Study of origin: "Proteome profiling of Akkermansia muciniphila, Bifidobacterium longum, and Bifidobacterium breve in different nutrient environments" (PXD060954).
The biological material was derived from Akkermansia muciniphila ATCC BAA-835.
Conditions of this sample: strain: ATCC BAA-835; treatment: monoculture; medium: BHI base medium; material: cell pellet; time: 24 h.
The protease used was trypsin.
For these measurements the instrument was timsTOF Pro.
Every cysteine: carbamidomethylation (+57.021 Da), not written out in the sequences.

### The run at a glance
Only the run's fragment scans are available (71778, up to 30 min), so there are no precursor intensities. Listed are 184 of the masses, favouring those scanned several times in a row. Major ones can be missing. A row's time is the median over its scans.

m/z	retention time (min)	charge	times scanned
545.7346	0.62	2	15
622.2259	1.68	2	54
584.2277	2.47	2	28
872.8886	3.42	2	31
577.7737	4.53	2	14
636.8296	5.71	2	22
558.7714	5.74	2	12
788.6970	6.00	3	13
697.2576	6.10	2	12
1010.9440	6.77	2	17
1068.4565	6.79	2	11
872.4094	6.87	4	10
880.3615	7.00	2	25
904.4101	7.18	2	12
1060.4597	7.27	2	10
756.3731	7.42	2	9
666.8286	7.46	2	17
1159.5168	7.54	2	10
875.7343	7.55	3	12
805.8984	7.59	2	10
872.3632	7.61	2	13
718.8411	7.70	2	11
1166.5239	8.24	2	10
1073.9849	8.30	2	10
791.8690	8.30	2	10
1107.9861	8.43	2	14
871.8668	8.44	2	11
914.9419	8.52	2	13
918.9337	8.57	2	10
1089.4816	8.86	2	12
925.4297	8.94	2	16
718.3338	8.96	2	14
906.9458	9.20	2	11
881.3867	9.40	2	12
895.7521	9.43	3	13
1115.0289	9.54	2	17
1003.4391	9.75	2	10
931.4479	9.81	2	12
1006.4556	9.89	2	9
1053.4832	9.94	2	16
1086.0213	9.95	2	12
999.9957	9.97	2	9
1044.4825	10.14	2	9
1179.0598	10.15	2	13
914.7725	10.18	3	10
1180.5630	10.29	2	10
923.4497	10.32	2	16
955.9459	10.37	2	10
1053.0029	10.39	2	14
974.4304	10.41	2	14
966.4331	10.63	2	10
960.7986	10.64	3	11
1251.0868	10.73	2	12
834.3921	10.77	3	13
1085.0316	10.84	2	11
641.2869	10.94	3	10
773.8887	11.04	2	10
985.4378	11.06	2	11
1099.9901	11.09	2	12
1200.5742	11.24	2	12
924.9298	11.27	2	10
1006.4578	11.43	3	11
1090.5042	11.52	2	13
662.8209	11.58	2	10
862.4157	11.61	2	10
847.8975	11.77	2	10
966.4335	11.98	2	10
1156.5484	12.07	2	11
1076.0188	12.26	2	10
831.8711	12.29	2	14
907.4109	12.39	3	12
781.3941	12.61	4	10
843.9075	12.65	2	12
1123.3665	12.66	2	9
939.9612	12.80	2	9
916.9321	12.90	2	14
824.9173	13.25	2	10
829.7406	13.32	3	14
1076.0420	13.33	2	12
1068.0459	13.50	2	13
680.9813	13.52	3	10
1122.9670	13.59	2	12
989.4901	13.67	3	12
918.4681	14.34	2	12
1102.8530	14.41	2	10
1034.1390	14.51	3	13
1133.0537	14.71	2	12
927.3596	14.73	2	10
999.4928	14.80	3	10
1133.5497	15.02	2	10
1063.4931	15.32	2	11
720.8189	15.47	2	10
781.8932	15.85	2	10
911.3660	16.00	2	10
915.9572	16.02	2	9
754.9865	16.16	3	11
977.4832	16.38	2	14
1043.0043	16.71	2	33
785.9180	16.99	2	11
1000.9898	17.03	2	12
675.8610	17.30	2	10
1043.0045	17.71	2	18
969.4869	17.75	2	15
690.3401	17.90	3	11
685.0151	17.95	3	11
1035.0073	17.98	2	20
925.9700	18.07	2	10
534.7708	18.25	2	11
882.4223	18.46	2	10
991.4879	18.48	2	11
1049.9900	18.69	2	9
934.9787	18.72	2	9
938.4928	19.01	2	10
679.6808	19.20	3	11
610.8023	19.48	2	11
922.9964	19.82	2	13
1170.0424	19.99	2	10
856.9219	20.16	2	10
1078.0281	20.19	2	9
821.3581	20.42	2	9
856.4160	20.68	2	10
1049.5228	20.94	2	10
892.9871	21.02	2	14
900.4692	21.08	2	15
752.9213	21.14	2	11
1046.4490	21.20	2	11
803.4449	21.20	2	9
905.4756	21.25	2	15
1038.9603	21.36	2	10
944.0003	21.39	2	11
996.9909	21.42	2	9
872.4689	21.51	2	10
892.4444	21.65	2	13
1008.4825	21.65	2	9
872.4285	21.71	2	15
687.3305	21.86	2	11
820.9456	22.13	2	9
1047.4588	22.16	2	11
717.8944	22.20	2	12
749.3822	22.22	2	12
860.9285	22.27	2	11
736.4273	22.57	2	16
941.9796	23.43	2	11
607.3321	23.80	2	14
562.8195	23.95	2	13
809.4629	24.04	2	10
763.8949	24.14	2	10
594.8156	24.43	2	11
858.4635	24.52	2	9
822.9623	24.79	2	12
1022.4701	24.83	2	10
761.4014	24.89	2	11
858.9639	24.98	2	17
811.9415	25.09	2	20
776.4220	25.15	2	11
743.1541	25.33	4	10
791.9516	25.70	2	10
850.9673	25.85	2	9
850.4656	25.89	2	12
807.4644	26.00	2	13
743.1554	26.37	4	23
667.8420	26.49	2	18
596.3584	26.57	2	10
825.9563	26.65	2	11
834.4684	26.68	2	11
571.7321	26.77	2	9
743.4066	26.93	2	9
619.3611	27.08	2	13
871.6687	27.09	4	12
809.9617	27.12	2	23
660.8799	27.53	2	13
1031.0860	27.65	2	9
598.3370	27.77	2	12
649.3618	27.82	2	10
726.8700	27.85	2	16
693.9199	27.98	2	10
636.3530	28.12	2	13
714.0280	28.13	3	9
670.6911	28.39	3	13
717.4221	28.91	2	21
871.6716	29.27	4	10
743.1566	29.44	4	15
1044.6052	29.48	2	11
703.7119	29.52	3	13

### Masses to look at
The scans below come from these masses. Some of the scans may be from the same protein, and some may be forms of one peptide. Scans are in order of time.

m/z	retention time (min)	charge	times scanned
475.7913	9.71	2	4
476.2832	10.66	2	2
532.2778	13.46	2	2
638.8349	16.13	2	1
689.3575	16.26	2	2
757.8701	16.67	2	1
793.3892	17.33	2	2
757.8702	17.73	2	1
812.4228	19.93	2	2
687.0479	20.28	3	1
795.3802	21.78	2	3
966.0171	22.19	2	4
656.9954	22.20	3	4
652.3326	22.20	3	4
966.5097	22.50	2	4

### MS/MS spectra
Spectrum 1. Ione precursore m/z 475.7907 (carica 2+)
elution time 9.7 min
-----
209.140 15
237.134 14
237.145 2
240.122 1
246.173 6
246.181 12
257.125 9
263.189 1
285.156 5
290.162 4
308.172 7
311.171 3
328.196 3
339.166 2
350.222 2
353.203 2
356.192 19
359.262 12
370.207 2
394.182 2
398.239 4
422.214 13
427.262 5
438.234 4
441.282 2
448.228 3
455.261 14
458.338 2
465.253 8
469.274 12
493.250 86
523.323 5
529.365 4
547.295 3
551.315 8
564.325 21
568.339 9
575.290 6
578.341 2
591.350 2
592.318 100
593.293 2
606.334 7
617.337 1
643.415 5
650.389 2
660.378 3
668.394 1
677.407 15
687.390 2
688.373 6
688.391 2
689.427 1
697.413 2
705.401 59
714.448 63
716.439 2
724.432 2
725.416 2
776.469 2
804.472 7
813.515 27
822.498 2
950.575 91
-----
Leading candidate: HVANAVLVK (99%)
From: Enolase (eno, A0AAX0WI26)
Peak annotations: {"y2": 246.181, "y3": 359.262, "y4": 458.338, "y5": 529.365, "y6": 643.415, "y7": 714.448, "y8": 813.515, "b2": 237.134, "b3": 308.172, "b4": 422.214, "b5": 493.250, "b6": 592.318, "b7": 705.401, "b7++": 353.203, "b8": 804.472, "y7-NH3": 697.413, "b3-H2O": 290.162, "b6-NH3": 575.290, "b7-H2O": 687.390, "b7-NH3": 688.373, "a2": 209.140, "a5": 465.253, "a6": 564.325, "a7": 677.407, "parent": 950.575, "ANA internal": 257.125, "VAN internal": 285.156, "VANA internal": 356.192, "NAVL internal": 398.239}

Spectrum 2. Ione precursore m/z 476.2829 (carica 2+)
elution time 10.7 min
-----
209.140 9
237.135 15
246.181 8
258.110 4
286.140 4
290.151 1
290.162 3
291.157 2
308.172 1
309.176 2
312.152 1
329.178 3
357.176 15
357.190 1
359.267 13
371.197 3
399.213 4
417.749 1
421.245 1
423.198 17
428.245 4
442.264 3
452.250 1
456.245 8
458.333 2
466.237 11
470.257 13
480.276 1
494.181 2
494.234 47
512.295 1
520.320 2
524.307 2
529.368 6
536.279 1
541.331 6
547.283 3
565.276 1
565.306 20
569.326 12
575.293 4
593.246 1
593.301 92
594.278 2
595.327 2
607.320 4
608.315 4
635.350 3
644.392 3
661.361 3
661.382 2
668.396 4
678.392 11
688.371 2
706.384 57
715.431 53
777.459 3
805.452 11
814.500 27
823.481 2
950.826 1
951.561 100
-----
Relative to scan 1, this peptide measures about 0.98 Da heavier. The peaks in common include scan 1's b2, b3, y2, y3, y4 and y5. Shifted by that mass: that scan's b4 to 423.198, b5 to 494.234, b6 to 593.301, b7 to 706.384, b8 to 805.452.
Leading candidate: HVAN(+0.98)AVLVK (99%)
From: Enolase (eno, A0AAX0WI26)
Peak annotations: {"y2": 246.181, "y3": 359.267, "y4": 458.333, "y5": 529.368, "y6": 644.392, "y7": 715.431, "y8": 814.500, "b2": 237.135, "b3": 308.172, "b4": 423.198, "b5": 494.234, "b6": 593.301, "b7": 706.384, "b8": 805.452, "b3-H2O": 290.162, "b6-H2O": 575.293, "b7-H2O": 688.371, "a2": 209.140, "a5": 466.237, "a6": 565.306, "a7": 678.392, "a8": 777.459, "parent": 951.561, "VAN(+0.98) internal": 286.140, "VAN(+0.98)A internal": 357.176}

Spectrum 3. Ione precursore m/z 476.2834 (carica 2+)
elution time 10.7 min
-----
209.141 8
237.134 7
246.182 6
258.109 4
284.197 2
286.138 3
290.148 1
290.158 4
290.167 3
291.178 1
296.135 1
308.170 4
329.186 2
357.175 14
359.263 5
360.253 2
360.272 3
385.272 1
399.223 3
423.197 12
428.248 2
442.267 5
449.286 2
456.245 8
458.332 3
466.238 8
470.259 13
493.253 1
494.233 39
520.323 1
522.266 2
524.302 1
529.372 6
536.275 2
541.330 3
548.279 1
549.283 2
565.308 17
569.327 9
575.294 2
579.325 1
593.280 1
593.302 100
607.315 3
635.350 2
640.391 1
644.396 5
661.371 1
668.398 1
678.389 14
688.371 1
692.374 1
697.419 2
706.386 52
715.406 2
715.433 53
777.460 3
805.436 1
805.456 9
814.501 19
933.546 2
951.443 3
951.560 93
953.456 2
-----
Same precursor as scan 2 and at about the same time. Recurring here: that scan's b8, y2, y3, y4, y5, y6, y7 and y8.
Leading candidate: HVAN(+0.98)AVLVK (99%)
From: Enolase (eno, A0AAX0WI26)
Peak annotations: {"y2": 246.182, "y3": 359.263, "y4": 458.332, "y5": 529.372, "y6": 644.396, "y7": 715.433, "y8": 814.501, "b2": 237.134, "b3": 308.170, "b4": 423.197, "b5": 494.233, "b6": 593.302, "b7": 706.386, "b8": 805.456, "b3-H2O": 290.158, "b6-H2O": 575.294, "b7-H2O": 688.371, "a2": 209.141, "a5": 466.238, "a6": 565.308, "a7": 678.389, "a8": 777.460, "parent": 951.560, "AN(+0.98)A internal": 258.109, "AVL internal": 284.197, "VAN(+0.98) internal": 286.138, "VAN(+0.98)A internal": 357.175, "N(+0.98)AVL internal": 399.223}

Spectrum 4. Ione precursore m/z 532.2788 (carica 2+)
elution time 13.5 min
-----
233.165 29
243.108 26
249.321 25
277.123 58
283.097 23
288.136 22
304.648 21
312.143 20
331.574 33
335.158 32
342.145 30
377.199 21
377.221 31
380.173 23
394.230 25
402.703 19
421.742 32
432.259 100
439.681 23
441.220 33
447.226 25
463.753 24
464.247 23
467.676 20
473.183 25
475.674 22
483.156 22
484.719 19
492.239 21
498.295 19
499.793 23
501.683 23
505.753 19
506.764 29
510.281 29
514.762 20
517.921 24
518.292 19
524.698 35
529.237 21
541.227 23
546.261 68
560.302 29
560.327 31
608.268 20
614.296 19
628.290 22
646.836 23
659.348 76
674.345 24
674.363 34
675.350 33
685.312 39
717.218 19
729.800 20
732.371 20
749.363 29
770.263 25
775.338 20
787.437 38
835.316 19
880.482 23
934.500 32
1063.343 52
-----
Leading candidate: EFLNQGISR (95%)
From: Enolase (eno, A0AAX0WI26)
Peak annotations: {"y4": 432.259, "y5": 560.327, "y6": 674.363, "y7": 787.437, "y7++": 394.230, "y8": 934.500, "b2": 277.123, "b5-H2O": 614.296}

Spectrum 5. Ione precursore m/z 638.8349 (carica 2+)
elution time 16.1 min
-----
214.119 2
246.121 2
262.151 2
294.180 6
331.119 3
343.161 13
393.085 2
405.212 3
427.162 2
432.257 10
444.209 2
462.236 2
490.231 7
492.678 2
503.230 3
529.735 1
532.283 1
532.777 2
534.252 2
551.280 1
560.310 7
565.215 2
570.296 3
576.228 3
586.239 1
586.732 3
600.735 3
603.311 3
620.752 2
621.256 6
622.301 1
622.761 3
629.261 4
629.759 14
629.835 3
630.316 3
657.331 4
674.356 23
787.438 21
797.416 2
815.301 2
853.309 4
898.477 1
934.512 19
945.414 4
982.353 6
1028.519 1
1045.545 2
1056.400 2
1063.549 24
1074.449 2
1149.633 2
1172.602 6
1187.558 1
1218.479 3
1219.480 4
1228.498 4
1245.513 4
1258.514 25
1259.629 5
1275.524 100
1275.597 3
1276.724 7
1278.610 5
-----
Against scan 4, the neutral mass is about 213.11 Da heavier. The peaks in common include that scan's y4, y6, y7 and y8. Shifted by that mass: scan 4's b2 to 490.231 (b4 here).
Leading candidate: NVEFLNQGISR (99%)
From: Enolase (eno, A0AAX0WI26)
Peak annotations: {"y2": 262.151, "y4": 432.257, "y5": 560.310, "y6": 674.356, "y7": 787.438, "y8": 934.512, "y9": 1063.549, "y9++": 532.283, "b2": 214.119, "b3": 343.161, "b4": 490.231, "b5": 603.311, "y6-NH3": 657.331, "y9-H2O": 1045.545, "a4": 462.236, "parent-H2O++": 629.835, "parent-NH3++": 630.316}

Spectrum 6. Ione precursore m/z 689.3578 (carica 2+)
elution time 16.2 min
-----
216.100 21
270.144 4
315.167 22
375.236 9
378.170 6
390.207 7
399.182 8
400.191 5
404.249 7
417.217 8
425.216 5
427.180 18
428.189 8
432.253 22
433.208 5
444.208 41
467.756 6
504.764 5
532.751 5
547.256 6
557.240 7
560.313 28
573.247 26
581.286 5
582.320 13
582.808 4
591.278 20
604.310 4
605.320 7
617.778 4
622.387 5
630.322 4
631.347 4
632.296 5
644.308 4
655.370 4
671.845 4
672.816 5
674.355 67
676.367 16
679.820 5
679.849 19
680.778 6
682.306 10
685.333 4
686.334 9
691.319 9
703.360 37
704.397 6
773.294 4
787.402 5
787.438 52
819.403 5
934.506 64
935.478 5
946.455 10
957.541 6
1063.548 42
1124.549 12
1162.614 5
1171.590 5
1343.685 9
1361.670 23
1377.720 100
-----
Against scan 5, this peptide measures about 101.05 Da heavier. Recurring here: that scan's y4, y5, y6, y7, y8 and y9. Moved by the same mass: that scan's b2 to 315.167 (b3 here), b3 to 444.208 (b4 here), b4 to 591.278 (b5 here).
Leading candidate: TNVEFLNQGISR (99%)
From: Enolase (eno, A0AAX0WI26)
Peak annotations: {"y3": 375.236, "y4": 432.253, "y5": 560.313, "y6": 674.355, "y7": 787.438, "y8": 934.506, "y8++": 467.756, "y9": 1063.548, "y10": 1162.614, "b2": 216.100, "b3": 315.167, "b4": 444.208, "b5": 591.278, "b8": 946.455, "y11-NH3++": 630.322, "b4-NH3": 427.180}

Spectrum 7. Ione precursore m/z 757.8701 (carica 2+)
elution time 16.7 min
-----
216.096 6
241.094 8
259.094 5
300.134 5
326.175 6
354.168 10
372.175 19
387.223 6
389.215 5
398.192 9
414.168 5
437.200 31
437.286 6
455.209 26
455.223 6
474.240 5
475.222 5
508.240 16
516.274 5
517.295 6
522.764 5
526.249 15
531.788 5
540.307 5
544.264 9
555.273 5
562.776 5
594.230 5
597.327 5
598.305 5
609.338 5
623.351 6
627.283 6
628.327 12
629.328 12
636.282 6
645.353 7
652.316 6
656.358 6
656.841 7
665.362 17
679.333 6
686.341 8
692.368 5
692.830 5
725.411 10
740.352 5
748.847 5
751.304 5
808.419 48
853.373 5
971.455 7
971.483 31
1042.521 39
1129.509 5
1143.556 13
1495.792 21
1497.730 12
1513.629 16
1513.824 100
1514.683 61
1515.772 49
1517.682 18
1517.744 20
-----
Leading candidate: EELTAYYQELQK (99%)
From: Enolase (eno, A0AAX0WI26)
Peak annotations: {"y4": 517.295, "y5": 645.353, "y6": 808.419, "y7": 971.483, "y8": 1042.521, "y9": 1143.556, "b2": 259.094, "b3": 372.175, "b5": 544.264, "y5-NH3": 628.327, "b3-H2O": 354.168, "b4-H2O": 455.209, "b5-H2O": 526.249}

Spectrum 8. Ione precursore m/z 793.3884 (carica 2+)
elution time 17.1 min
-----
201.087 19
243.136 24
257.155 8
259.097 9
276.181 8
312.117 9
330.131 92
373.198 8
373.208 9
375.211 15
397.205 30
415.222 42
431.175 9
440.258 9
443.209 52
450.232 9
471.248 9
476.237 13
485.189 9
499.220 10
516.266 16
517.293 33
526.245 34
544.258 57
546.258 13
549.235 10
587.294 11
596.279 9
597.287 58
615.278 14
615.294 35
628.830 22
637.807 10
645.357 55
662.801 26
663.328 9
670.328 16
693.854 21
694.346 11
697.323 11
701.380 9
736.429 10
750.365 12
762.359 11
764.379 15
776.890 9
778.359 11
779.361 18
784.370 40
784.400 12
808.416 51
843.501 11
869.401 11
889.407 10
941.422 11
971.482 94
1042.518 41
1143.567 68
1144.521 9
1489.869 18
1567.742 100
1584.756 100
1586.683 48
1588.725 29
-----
Relative to scan 7, the neutral mass is about 71.04 Da heavier. Shared peaks include that scan's y4, y5, y6, y7, y8 and y9. Moved by the same mass: scan 7's b2 to 330.131 (b3 here), b3 to 443.209 (b4 here), b5 to 615.294 (b6 here).
Leading candidate: AEELTAYYQELQK (99%)
From: Enolase (eno, A0AAX0WI26)
Peak annotations: {"y4": 517.293, "y5": 645.357, "y6": 808.416, "y7": 971.482, "y8": 1042.518, "y9": 1143.567, "y10++": 628.830, "b2": 201.087, "b3": 330.131, "b4": 443.209, "b5": 544.258, "b6": 615.294, "b7": 778.359, "b8": 941.422, "b3-H2O": 312.117, "b5-H2O": 526.245, "b6-H2O": 597.287, "a5": 516.266, "a7": 750.365, "EL internal": 243.136, "TAYY internal": 499.220}

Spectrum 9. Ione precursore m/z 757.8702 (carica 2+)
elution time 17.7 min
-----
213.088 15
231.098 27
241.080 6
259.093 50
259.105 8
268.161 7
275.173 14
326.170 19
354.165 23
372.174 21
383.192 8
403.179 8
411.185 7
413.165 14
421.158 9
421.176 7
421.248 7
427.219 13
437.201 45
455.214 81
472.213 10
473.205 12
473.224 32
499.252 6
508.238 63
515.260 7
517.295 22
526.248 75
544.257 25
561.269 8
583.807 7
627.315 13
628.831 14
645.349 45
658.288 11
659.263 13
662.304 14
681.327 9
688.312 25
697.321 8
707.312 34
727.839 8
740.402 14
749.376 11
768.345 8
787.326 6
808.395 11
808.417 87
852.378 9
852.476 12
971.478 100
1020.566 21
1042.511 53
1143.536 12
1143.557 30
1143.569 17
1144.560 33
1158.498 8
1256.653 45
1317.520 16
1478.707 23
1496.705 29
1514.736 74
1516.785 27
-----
The same precursor as scan 7. Recurring here: that scan's b3, b5, y4, y5, y6, y7, y8 and y9.
Leading candidate: EELTAYYQELQK (99%)
From: Enolase (eno, A0AAX0WI26)
Peak annotations: {"y2": 275.173, "y4": 517.295, "y5": 645.349, "y6": 808.417, "y7": 971.478, "y8": 1042.511, "y9": 1143.569, "y10": 1256.653, "y10++": 628.831, "b2": 259.093, "b3": 372.174, "b4": 473.224, "b5": 544.257, "b6": 707.312, "b2-H2O": 241.080, "b3-H2O": 354.165, "b4-H2O": 455.214, "b5-H2O": 526.248, "b7-H2O": 852.378, "a2": 231.098, "parent": 1514.736, "QELQ internal": 499.252}

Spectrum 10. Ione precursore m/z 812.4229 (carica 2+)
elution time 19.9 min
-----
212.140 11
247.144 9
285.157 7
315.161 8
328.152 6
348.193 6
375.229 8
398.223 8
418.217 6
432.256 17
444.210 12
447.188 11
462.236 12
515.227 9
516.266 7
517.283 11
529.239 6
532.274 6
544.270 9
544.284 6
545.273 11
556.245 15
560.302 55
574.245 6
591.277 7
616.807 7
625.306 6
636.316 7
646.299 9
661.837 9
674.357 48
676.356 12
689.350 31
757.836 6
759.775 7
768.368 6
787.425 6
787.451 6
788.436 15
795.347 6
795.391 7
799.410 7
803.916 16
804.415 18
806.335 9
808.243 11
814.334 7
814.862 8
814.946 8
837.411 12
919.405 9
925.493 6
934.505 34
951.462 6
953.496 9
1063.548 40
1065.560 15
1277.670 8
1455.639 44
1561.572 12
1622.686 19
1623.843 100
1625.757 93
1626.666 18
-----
Against scan 6, the neutral mass is about 246.13 Da heavier. Shared peaks include that scan's y3, y4, y6, y7, y8 and y9. Moved by the same mass: that scan's b2 to 462.236 (b4 here), b5 to 837.411 (b7 here).
Leading candidate: FVTNVEFLNQGISR (99%)
From: Enolase (eno, A0AAX0WI26)
Peak annotations: {"y3": 375.229, "y4": 432.256, "y6": 674.357, "y7": 787.451, "y8": 934.505, "y9": 1063.548, "y9++": 532.274, "y12++": 689.350, "b2": 247.144, "b3": 348.193, "b4": 462.236, "b7": 837.411, "b5-NH3": 544.270, "parent-NH3++": 803.916, "parent": 1623.843, "TNVE internal": 444.210, "parent-NH3++ M+1": 804.415}

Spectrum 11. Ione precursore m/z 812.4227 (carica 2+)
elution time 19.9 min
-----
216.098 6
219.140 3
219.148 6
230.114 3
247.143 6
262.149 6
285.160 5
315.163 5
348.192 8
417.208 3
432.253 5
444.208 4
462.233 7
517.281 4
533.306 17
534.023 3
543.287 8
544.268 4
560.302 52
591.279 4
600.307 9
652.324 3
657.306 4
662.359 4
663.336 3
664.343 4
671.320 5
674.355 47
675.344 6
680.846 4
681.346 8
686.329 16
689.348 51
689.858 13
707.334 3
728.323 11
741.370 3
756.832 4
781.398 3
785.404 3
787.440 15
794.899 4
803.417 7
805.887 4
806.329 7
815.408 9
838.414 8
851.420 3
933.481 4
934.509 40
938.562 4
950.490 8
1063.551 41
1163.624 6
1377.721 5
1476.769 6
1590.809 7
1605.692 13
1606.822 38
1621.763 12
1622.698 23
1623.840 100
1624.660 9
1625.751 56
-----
Same precursor as scan 10 and at about the same time. Shared peaks include that scan's b3, b4, y4, y6, y7, y8, y9 and y12++.
Leading candidate: FVTNVEFLNQGISR (99%)
From: Enolase (eno, A0AAX0WI26)
Peak annotations: {"y2": 262.149, "y4": 432.253, "y6": 674.355, "y7": 787.440, "y8": 934.509, "y9": 1063.551, "y12": 1377.721, "y12++": 689.348, "y13": 1476.769, "b2": 247.143, "b3": 348.192, "b4": 462.233, "b8": 950.490, "y12-NH3++": 680.846, "b5-H2O": 543.287, "b5-NH3": 544.268, "b8-NH3": 933.481, "a2": 219.148, "parent-H2O++": 803.417, "parent": 1623.840, "VTN internal": 315.163, "TNVE internal": 444.208}

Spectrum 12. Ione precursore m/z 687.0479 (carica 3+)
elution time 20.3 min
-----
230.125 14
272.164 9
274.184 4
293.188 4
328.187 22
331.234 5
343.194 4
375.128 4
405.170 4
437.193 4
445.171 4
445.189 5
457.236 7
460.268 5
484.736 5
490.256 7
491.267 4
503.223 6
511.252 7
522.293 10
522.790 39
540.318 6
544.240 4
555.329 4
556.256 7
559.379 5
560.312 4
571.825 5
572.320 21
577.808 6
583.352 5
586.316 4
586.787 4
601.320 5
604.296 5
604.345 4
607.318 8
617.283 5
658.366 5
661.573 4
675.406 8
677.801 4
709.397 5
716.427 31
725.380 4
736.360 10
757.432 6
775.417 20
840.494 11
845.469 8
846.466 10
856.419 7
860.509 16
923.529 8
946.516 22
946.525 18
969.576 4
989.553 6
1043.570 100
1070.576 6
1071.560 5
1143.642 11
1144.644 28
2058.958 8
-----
Leading candidate: KVNQIGSLTETLDTVELAK (90%)
From: Enolase (eno, A0AAX0WI26)
Peak annotations: {"y3": 331.234, "y4": 460.268, "y7": 775.417, "y9": 989.553, "b5": 583.352, "b8": 840.494, "b10": 1070.576, "b11++": 586.316, "y11-H2O++": 601.320, "y12-NH3++": 658.366, "b7-H2O": 709.397, "b9-H2O": 923.529, "b11-NH3++": 577.808}

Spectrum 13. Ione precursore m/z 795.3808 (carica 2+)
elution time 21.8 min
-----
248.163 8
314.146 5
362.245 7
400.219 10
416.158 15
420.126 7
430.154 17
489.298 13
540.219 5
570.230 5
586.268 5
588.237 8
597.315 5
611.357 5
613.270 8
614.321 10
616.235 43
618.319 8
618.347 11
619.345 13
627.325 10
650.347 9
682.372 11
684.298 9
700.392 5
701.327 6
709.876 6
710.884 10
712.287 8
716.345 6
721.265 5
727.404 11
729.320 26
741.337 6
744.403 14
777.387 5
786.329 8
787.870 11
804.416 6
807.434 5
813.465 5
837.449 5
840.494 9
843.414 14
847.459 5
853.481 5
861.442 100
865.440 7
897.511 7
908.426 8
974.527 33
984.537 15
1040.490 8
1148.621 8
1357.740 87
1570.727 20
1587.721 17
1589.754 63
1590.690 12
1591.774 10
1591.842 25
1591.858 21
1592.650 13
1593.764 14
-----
Leading candidate: AENDWLGWEQLTK (99%)
From: Enolase (eno, A0AAX0WI26)
Peak annotations: {"y2": 248.163, "y4": 489.298, "y5": 618.347, "y6": 804.416, "y7": 861.442, "y8": 974.527, "b4": 430.154, "b5": 616.235, "b6": 729.320, "b7": 786.329, "b6-NH3": 712.287, "a5": 588.237, "a6": 701.327, "parent": 1589.754, "NDW internal": 416.158}

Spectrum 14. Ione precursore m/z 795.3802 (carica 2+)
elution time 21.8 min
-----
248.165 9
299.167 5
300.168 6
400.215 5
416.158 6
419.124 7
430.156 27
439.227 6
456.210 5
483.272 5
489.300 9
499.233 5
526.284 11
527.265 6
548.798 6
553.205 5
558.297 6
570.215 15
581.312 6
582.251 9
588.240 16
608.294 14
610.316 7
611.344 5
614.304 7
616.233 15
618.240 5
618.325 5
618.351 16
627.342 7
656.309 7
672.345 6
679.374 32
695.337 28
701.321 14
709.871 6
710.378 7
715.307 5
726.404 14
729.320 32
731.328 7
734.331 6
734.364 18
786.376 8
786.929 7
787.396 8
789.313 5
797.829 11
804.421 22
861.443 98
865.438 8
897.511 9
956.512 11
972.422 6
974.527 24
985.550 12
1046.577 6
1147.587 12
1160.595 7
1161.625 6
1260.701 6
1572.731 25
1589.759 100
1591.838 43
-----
Same precursor as scan 13 and at about the same time. Shared peaks include scan 13's b4, b5, b6, y4, y5, y6, y7 and y8.
Leading candidate: AENDWLGWEQLTK (99%)
From: Enolase (eno, A0AAX0WI26)
Peak annotations: {"y4": 489.300, "y5": 618.351, "y6": 804.421, "y7": 861.443, "y8": 974.527, "y9": 1160.595, "y11++": 695.337, "b4": 430.156, "b5": 616.233, "b6": 729.320, "b8": 972.422, "y6-NH3": 787.396, "y8-H2O": 956.512, "a5": 588.240, "a6": 701.321, "parent-H2O++": 786.376, "parent": 1589.759, "NDW internal": 416.158}

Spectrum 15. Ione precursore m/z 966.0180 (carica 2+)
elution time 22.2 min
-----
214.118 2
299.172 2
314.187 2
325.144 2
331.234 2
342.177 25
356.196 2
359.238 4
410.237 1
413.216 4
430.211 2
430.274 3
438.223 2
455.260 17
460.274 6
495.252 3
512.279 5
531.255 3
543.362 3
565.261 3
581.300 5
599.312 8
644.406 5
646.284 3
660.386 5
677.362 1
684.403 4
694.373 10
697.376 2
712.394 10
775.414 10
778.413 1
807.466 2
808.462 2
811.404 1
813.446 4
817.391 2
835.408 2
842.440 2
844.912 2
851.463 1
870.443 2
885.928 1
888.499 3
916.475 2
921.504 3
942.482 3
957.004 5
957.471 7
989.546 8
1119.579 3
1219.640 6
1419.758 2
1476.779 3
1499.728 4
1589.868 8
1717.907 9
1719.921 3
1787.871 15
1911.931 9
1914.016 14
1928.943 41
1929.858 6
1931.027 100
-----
Compared with scan 12, this peptide measures about 128.10 Da lighter. The peaks in common include scan 12's y3, y4, y7 and y9. Moved by the same mass: that scan's b5 to 455.260 (b4 here), b8 to 712.394 (b7 here), b10 to 942.482 (b9 here).
Leading candidate: VNQIGSLTETLDTVELAK (99%)
From: Enolase (eno, A0AAX0WI26)
Peak annotations: {"y3": 331.234, "y4": 460.274, "y6": 660.386, "y7": 775.414, "y8": 888.499, "y9": 989.546, "y11": 1219.640, "y13": 1419.758, "y14": 1476.779, "y15": 1589.868, "y16": 1717.907, "y17++": 916.475, "b2": 214.118, "b3": 342.177, "b4": 455.260, "b5": 512.279, "b6": 599.312, "b7": 712.394, "b8": 813.446, "b9": 942.482, "b5-NH3": 495.252, "b6-H2O": 581.300, "a3": 314.187, "a7": 684.403, "parent-H2O++": 957.004, "parent": 1931.027}
Likely co-fragmented peptide: AAVGMTDNTFNYTLAALR/2 at m/z 964.98, with b4 299.172, y3 359.238, b5 430.211, y4 430.274, b6 531.255, y5 543.362, y6 644.406, b7 646.284, y7 807.466, y8 921.504

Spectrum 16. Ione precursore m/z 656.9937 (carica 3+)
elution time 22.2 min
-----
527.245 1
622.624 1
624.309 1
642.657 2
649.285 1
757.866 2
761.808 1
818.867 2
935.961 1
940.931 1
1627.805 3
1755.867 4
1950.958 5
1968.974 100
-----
Leading candidate: VNQIGSLTETLDTVELAK with a calcium ion in place of two protons (+37.947 Da) (unlocalised) (40%)
From: Enolase (eno, A0AAX0WI26), if the peptide is right
Peak annotations: {"y14++": 757.866, "y15": 1627.805, "y16": 1755.867, "parent": 1968.974}

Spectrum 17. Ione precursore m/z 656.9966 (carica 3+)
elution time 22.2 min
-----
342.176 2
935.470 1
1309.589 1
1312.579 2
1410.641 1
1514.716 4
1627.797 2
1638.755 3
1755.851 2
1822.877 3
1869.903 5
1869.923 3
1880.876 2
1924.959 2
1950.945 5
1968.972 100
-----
Leading candidate: VNQIGSLTETLDTVELAK with a calcium ion in place of two protons (+37.947 Da) (unlocalised) (40%)
From: Enolase (eno, A0AAX0WI26), if the peptide is right
Peak annotations: {"y14": 1514.716, "y15": 1627.797, "y16": 1755.851, "y17": 1869.903, "y17++": 935.470, "b3": 342.176, "b12": 1309.589, "b13": 1410.641, "b15": 1638.755, "b17": 1822.877, "parent": 1968.972}

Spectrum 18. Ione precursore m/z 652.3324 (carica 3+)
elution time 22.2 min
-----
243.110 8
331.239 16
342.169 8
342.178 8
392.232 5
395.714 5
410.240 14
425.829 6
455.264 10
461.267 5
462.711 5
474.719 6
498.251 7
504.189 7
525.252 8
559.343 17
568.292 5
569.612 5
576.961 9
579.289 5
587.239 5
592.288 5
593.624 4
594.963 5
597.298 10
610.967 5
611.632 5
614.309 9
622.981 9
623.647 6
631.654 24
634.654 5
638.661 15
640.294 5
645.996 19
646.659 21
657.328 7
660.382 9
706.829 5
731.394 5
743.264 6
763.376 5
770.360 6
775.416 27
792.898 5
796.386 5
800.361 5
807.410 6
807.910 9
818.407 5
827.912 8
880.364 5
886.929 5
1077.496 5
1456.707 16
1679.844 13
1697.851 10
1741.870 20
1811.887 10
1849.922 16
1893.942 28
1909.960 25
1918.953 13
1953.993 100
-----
Leading candidate: VNQIGSLTETLDTVELAK + an aluminium ion in place of three protons (+23.958 Da) (site open) (40%)
From: Enolase (eno, A0AAX0WI26), if the peptide is right
Peak annotations: {"y3": 331.239, "y5": 559.343, "y6": 660.382, "y7": 775.416, "y15++": 807.410, "y16": 1741.870, "b3": 342.178, "b4": 455.264, "parent-NH3+++": 646.659, "y15++ M+1": 807.910}

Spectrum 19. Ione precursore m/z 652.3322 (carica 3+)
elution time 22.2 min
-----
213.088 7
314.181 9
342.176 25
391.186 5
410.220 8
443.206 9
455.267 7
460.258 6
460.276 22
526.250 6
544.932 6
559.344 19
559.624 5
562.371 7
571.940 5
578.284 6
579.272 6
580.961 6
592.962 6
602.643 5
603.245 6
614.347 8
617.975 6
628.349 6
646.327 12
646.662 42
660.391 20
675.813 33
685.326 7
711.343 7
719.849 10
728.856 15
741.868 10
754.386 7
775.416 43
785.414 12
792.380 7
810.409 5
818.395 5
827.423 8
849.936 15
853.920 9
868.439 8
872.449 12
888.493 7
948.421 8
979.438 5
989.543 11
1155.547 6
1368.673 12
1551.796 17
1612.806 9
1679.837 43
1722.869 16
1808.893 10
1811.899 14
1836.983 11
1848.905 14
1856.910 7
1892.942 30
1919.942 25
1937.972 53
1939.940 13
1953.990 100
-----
Relative to scan 15, the neutral mass is about 23.95 Da heavier. Shared peaks include that scan's b3, b4, y4, y6, y7, y8 and y9.
Leading candidate: VNQIGSLTETLDTVELAK and an aluminium ion in place of three protons (+23.958 Da), position not fixed by the fragments (90%)
From: Enolase (eno, A0AAX0WI26)
Peak annotations: {"y4": 460.276, "y5": 559.344, "y6": 660.391, "y7": 775.416, "y8": 888.493, "y9": 989.543, "b3": 342.176, "b4": 455.267, "b17": 1808.893, "y14-H2O++": 741.868, "b9-H2O": 948.421, "a3": 314.181, "parent-H2O+++": 646.327, "parent-NH3+++": 646.662}

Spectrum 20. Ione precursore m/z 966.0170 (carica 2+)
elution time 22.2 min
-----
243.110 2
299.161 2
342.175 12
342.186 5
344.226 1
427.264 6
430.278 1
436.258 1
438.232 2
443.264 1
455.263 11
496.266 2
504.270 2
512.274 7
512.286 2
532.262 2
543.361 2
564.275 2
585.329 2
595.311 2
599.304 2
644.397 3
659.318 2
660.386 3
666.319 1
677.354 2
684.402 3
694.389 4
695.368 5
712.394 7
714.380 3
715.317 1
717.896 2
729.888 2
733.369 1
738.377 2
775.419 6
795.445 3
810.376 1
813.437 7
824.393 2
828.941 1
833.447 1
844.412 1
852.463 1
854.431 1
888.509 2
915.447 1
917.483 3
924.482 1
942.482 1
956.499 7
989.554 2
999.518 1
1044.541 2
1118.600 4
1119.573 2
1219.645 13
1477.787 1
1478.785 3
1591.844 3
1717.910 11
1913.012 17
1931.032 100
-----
Same precursor as scan 15 and at about the same time. The peaks in common include that scan's b8, b9, y6, y7, y8, y9, y11 and y16.
Leading candidate: VNQIGSLTETLDTVELAK (99%)
From: Enolase (eno, A0AAX0WI26)
Peak annotations: {"y6": 660.386, "y7": 775.419, "y8": 888.509, "y9": 989.554, "y10": 1118.600, "y11": 1219.645, "y15++": 795.445, "y16": 1717.910, "b3": 342.175, "b4": 455.263, "b5": 512.286, "b6": 599.304, "b7": 712.394, "b8": 813.437, "b9": 942.482, "y14-H2O++": 729.888, "b4-NH3": 438.232, "b7-H2O": 694.389, "b7-NH3": 695.368, "b9-H2O": 924.482, "a4": 427.264, "a7": 684.402, "parent": 1931.032}

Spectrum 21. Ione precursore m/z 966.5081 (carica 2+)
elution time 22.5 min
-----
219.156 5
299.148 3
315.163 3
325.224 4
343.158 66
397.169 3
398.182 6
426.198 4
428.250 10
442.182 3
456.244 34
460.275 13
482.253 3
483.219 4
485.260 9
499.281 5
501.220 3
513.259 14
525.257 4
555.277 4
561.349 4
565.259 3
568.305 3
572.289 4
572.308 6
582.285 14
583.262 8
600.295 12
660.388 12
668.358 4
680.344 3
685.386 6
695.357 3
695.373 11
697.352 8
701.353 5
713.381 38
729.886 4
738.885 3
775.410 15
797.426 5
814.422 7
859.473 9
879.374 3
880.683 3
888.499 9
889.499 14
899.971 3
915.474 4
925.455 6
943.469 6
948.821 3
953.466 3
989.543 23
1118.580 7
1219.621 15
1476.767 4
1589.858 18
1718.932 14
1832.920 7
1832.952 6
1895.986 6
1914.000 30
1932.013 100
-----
Compared with scan 15, this peptide measures about 0.98 Da heavier. Shared peaks include that scan's y4, y6, y7, y8, y9, y11, y14 and y15. Moved by the same mass: scan 15's b3 to 343.158, b4 to 456.244, b5 to 513.259, b6 to 600.295, b7 to 713.381.
Leading candidate: VN(+0.98)QIGSLTETLDTVELAK (95%)
From: Enolase (eno, A0AAX0WI26)
Peak annotations: {"y4": 460.275, "y6": 660.388, "y7": 775.410, "y8": 888.499, "y9": 989.543, "y10": 1118.580, "y11": 1219.621, "y14": 1476.767, "y14++": 738.885, "y15": 1589.858, "y16++": 859.473, "y17": 1832.952, "b3": 343.158, "b4": 456.244, "b5": 513.259, "b6": 600.295, "b7": 713.381, "b8": 814.422, "b9": 943.469, "y14-H2O++": 729.886, "b6-H2O": 582.285, "b6-NH3": 583.262, "b7-H2O": 695.373, "b9-H2O": 925.455, "a3": 315.163, "a4": 428.250, "a7": 685.386, "a9": 915.474, "parent": 1932.013}

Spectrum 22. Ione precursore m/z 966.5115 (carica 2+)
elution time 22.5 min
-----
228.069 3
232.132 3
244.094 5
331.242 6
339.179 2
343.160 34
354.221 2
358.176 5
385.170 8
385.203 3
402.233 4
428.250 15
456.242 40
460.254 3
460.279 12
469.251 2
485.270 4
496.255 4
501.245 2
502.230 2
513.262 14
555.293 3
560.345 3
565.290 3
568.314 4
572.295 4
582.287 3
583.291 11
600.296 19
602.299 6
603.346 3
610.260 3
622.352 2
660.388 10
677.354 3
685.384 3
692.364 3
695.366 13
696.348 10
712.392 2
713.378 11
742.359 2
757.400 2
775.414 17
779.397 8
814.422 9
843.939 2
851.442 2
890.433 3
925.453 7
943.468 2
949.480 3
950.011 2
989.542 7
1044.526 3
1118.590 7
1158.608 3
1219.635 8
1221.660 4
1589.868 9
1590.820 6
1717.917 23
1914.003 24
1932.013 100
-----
The same precursor as scan 21 and at about the same time. The peaks in common include scan 21's b9, y4, y6, y7, y9, y10, y11 and y15.
Leading candidate: VN(+0.98)QIGSLTETLDTVELAK (95%)
From: Enolase (eno, A0AAX0WI26)
Peak annotations: {"y4": 460.279, "y6": 660.388, "y7": 775.414, "y9": 989.542, "y10": 1118.590, "y11": 1219.635, "y15": 1589.868, "y16": 1717.917, "b3": 343.160, "b4": 456.242, "b5": 513.262, "b6": 600.296, "b7": 713.378, "b8": 814.422, "b9": 943.468, "b10": 1044.526, "y7-H2O": 757.400, "b6-H2O": 582.287, "b7-H2O": 695.366, "b7-NH3": 696.348, "b9-H2O": 925.453, "a4": 428.250, "a5": 485.270, "a7": 685.384, "parent": 1932.013}

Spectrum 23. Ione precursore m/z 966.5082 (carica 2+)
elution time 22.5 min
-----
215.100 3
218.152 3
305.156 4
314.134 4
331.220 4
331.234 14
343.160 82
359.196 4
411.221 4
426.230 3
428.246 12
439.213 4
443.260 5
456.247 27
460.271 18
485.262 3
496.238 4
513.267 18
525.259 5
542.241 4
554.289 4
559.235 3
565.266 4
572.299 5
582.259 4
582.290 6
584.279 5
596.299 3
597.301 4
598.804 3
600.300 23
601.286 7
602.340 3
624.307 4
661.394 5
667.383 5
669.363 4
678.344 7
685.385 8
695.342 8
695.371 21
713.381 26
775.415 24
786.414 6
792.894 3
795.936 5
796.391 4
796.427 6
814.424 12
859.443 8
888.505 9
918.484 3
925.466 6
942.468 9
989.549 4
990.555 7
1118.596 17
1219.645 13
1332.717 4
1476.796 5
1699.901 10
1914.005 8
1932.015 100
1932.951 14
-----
The same precursor as scan 21 and at about the same time. Recurring here: that scan's b8, y4, y7, y8, y9, y10, y11 and y14.
Leading candidate: VN(+0.98)QIGSLTETLDTVELAK (95%)
From: Enolase (eno, A0AAX0WI26)
Peak annotations: {"y2": 218.152, "y3": 331.234, "y4": 460.271, "y7": 775.415, "y8": 888.505, "y9": 989.549, "y10": 1118.596, "y11": 1219.645, "y12": 1332.717, "y14": 1476.796, "b2": 215.100, "b3": 343.160, "b4": 456.247, "b5": 513.267, "b6": 600.300, "b7": 713.381, "b8": 814.424, "y16-H2O": 1699.901, "b4-NH3": 439.213, "b5-NH3": 496.238, "b6-H2O": 582.290, "b7-H2O": 695.371, "b8-H2O": 796.427, "b9-H2O": 925.466, "a7": 685.385, "parent": 1932.015}

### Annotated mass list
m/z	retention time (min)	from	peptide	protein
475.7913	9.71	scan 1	HVANAVLVK	eno
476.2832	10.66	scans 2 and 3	HVAN(+0.98)AVLVK	eno
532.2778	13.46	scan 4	EFLNQGISR	eno
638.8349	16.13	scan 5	NVEFLNQGISR	eno
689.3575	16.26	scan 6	TNVEFLNQGISR	eno
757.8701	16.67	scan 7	EELTAYYQELQK	eno
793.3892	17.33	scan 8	AEELTAYYQELQK	eno
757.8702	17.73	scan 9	EELTAYYQELQK	eno
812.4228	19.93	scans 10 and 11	FVTNVEFLNQGISR	eno
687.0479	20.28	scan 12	KVNQIGSLTETLDTVELAK	eno
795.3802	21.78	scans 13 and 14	AENDWLGWEQLTK	eno
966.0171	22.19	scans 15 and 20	VNQIGSLTETLDTVELAK	eno
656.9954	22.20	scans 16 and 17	VNQIGSLTETLDTVELAK, carrying a calcium ion in place of two protons (+37.947 Da) at an undetermined site (only a guess)	eno, if the peptide is right
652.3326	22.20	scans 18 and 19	VNQIGSLTETLDTVELAK plus an aluminium ion in place of three protons (+23.958 Da), site not determined	eno
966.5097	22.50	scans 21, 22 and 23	VN(+0.98)QIGSLTETLDTVELAK	eno

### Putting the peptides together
- Scans 1, 2, 3, 4, 5, 6, 7, 8, 9, 10, 11, 12, 13, 14, 15, 19, 20, 21, 22 and 23: 10 peptides of Enolase (eno, A0AAX0WI26). These scans cover residues 270-282, 294-306 and 320-360 of its 429 residues. Scans 16, 17 and 18 may belong here too.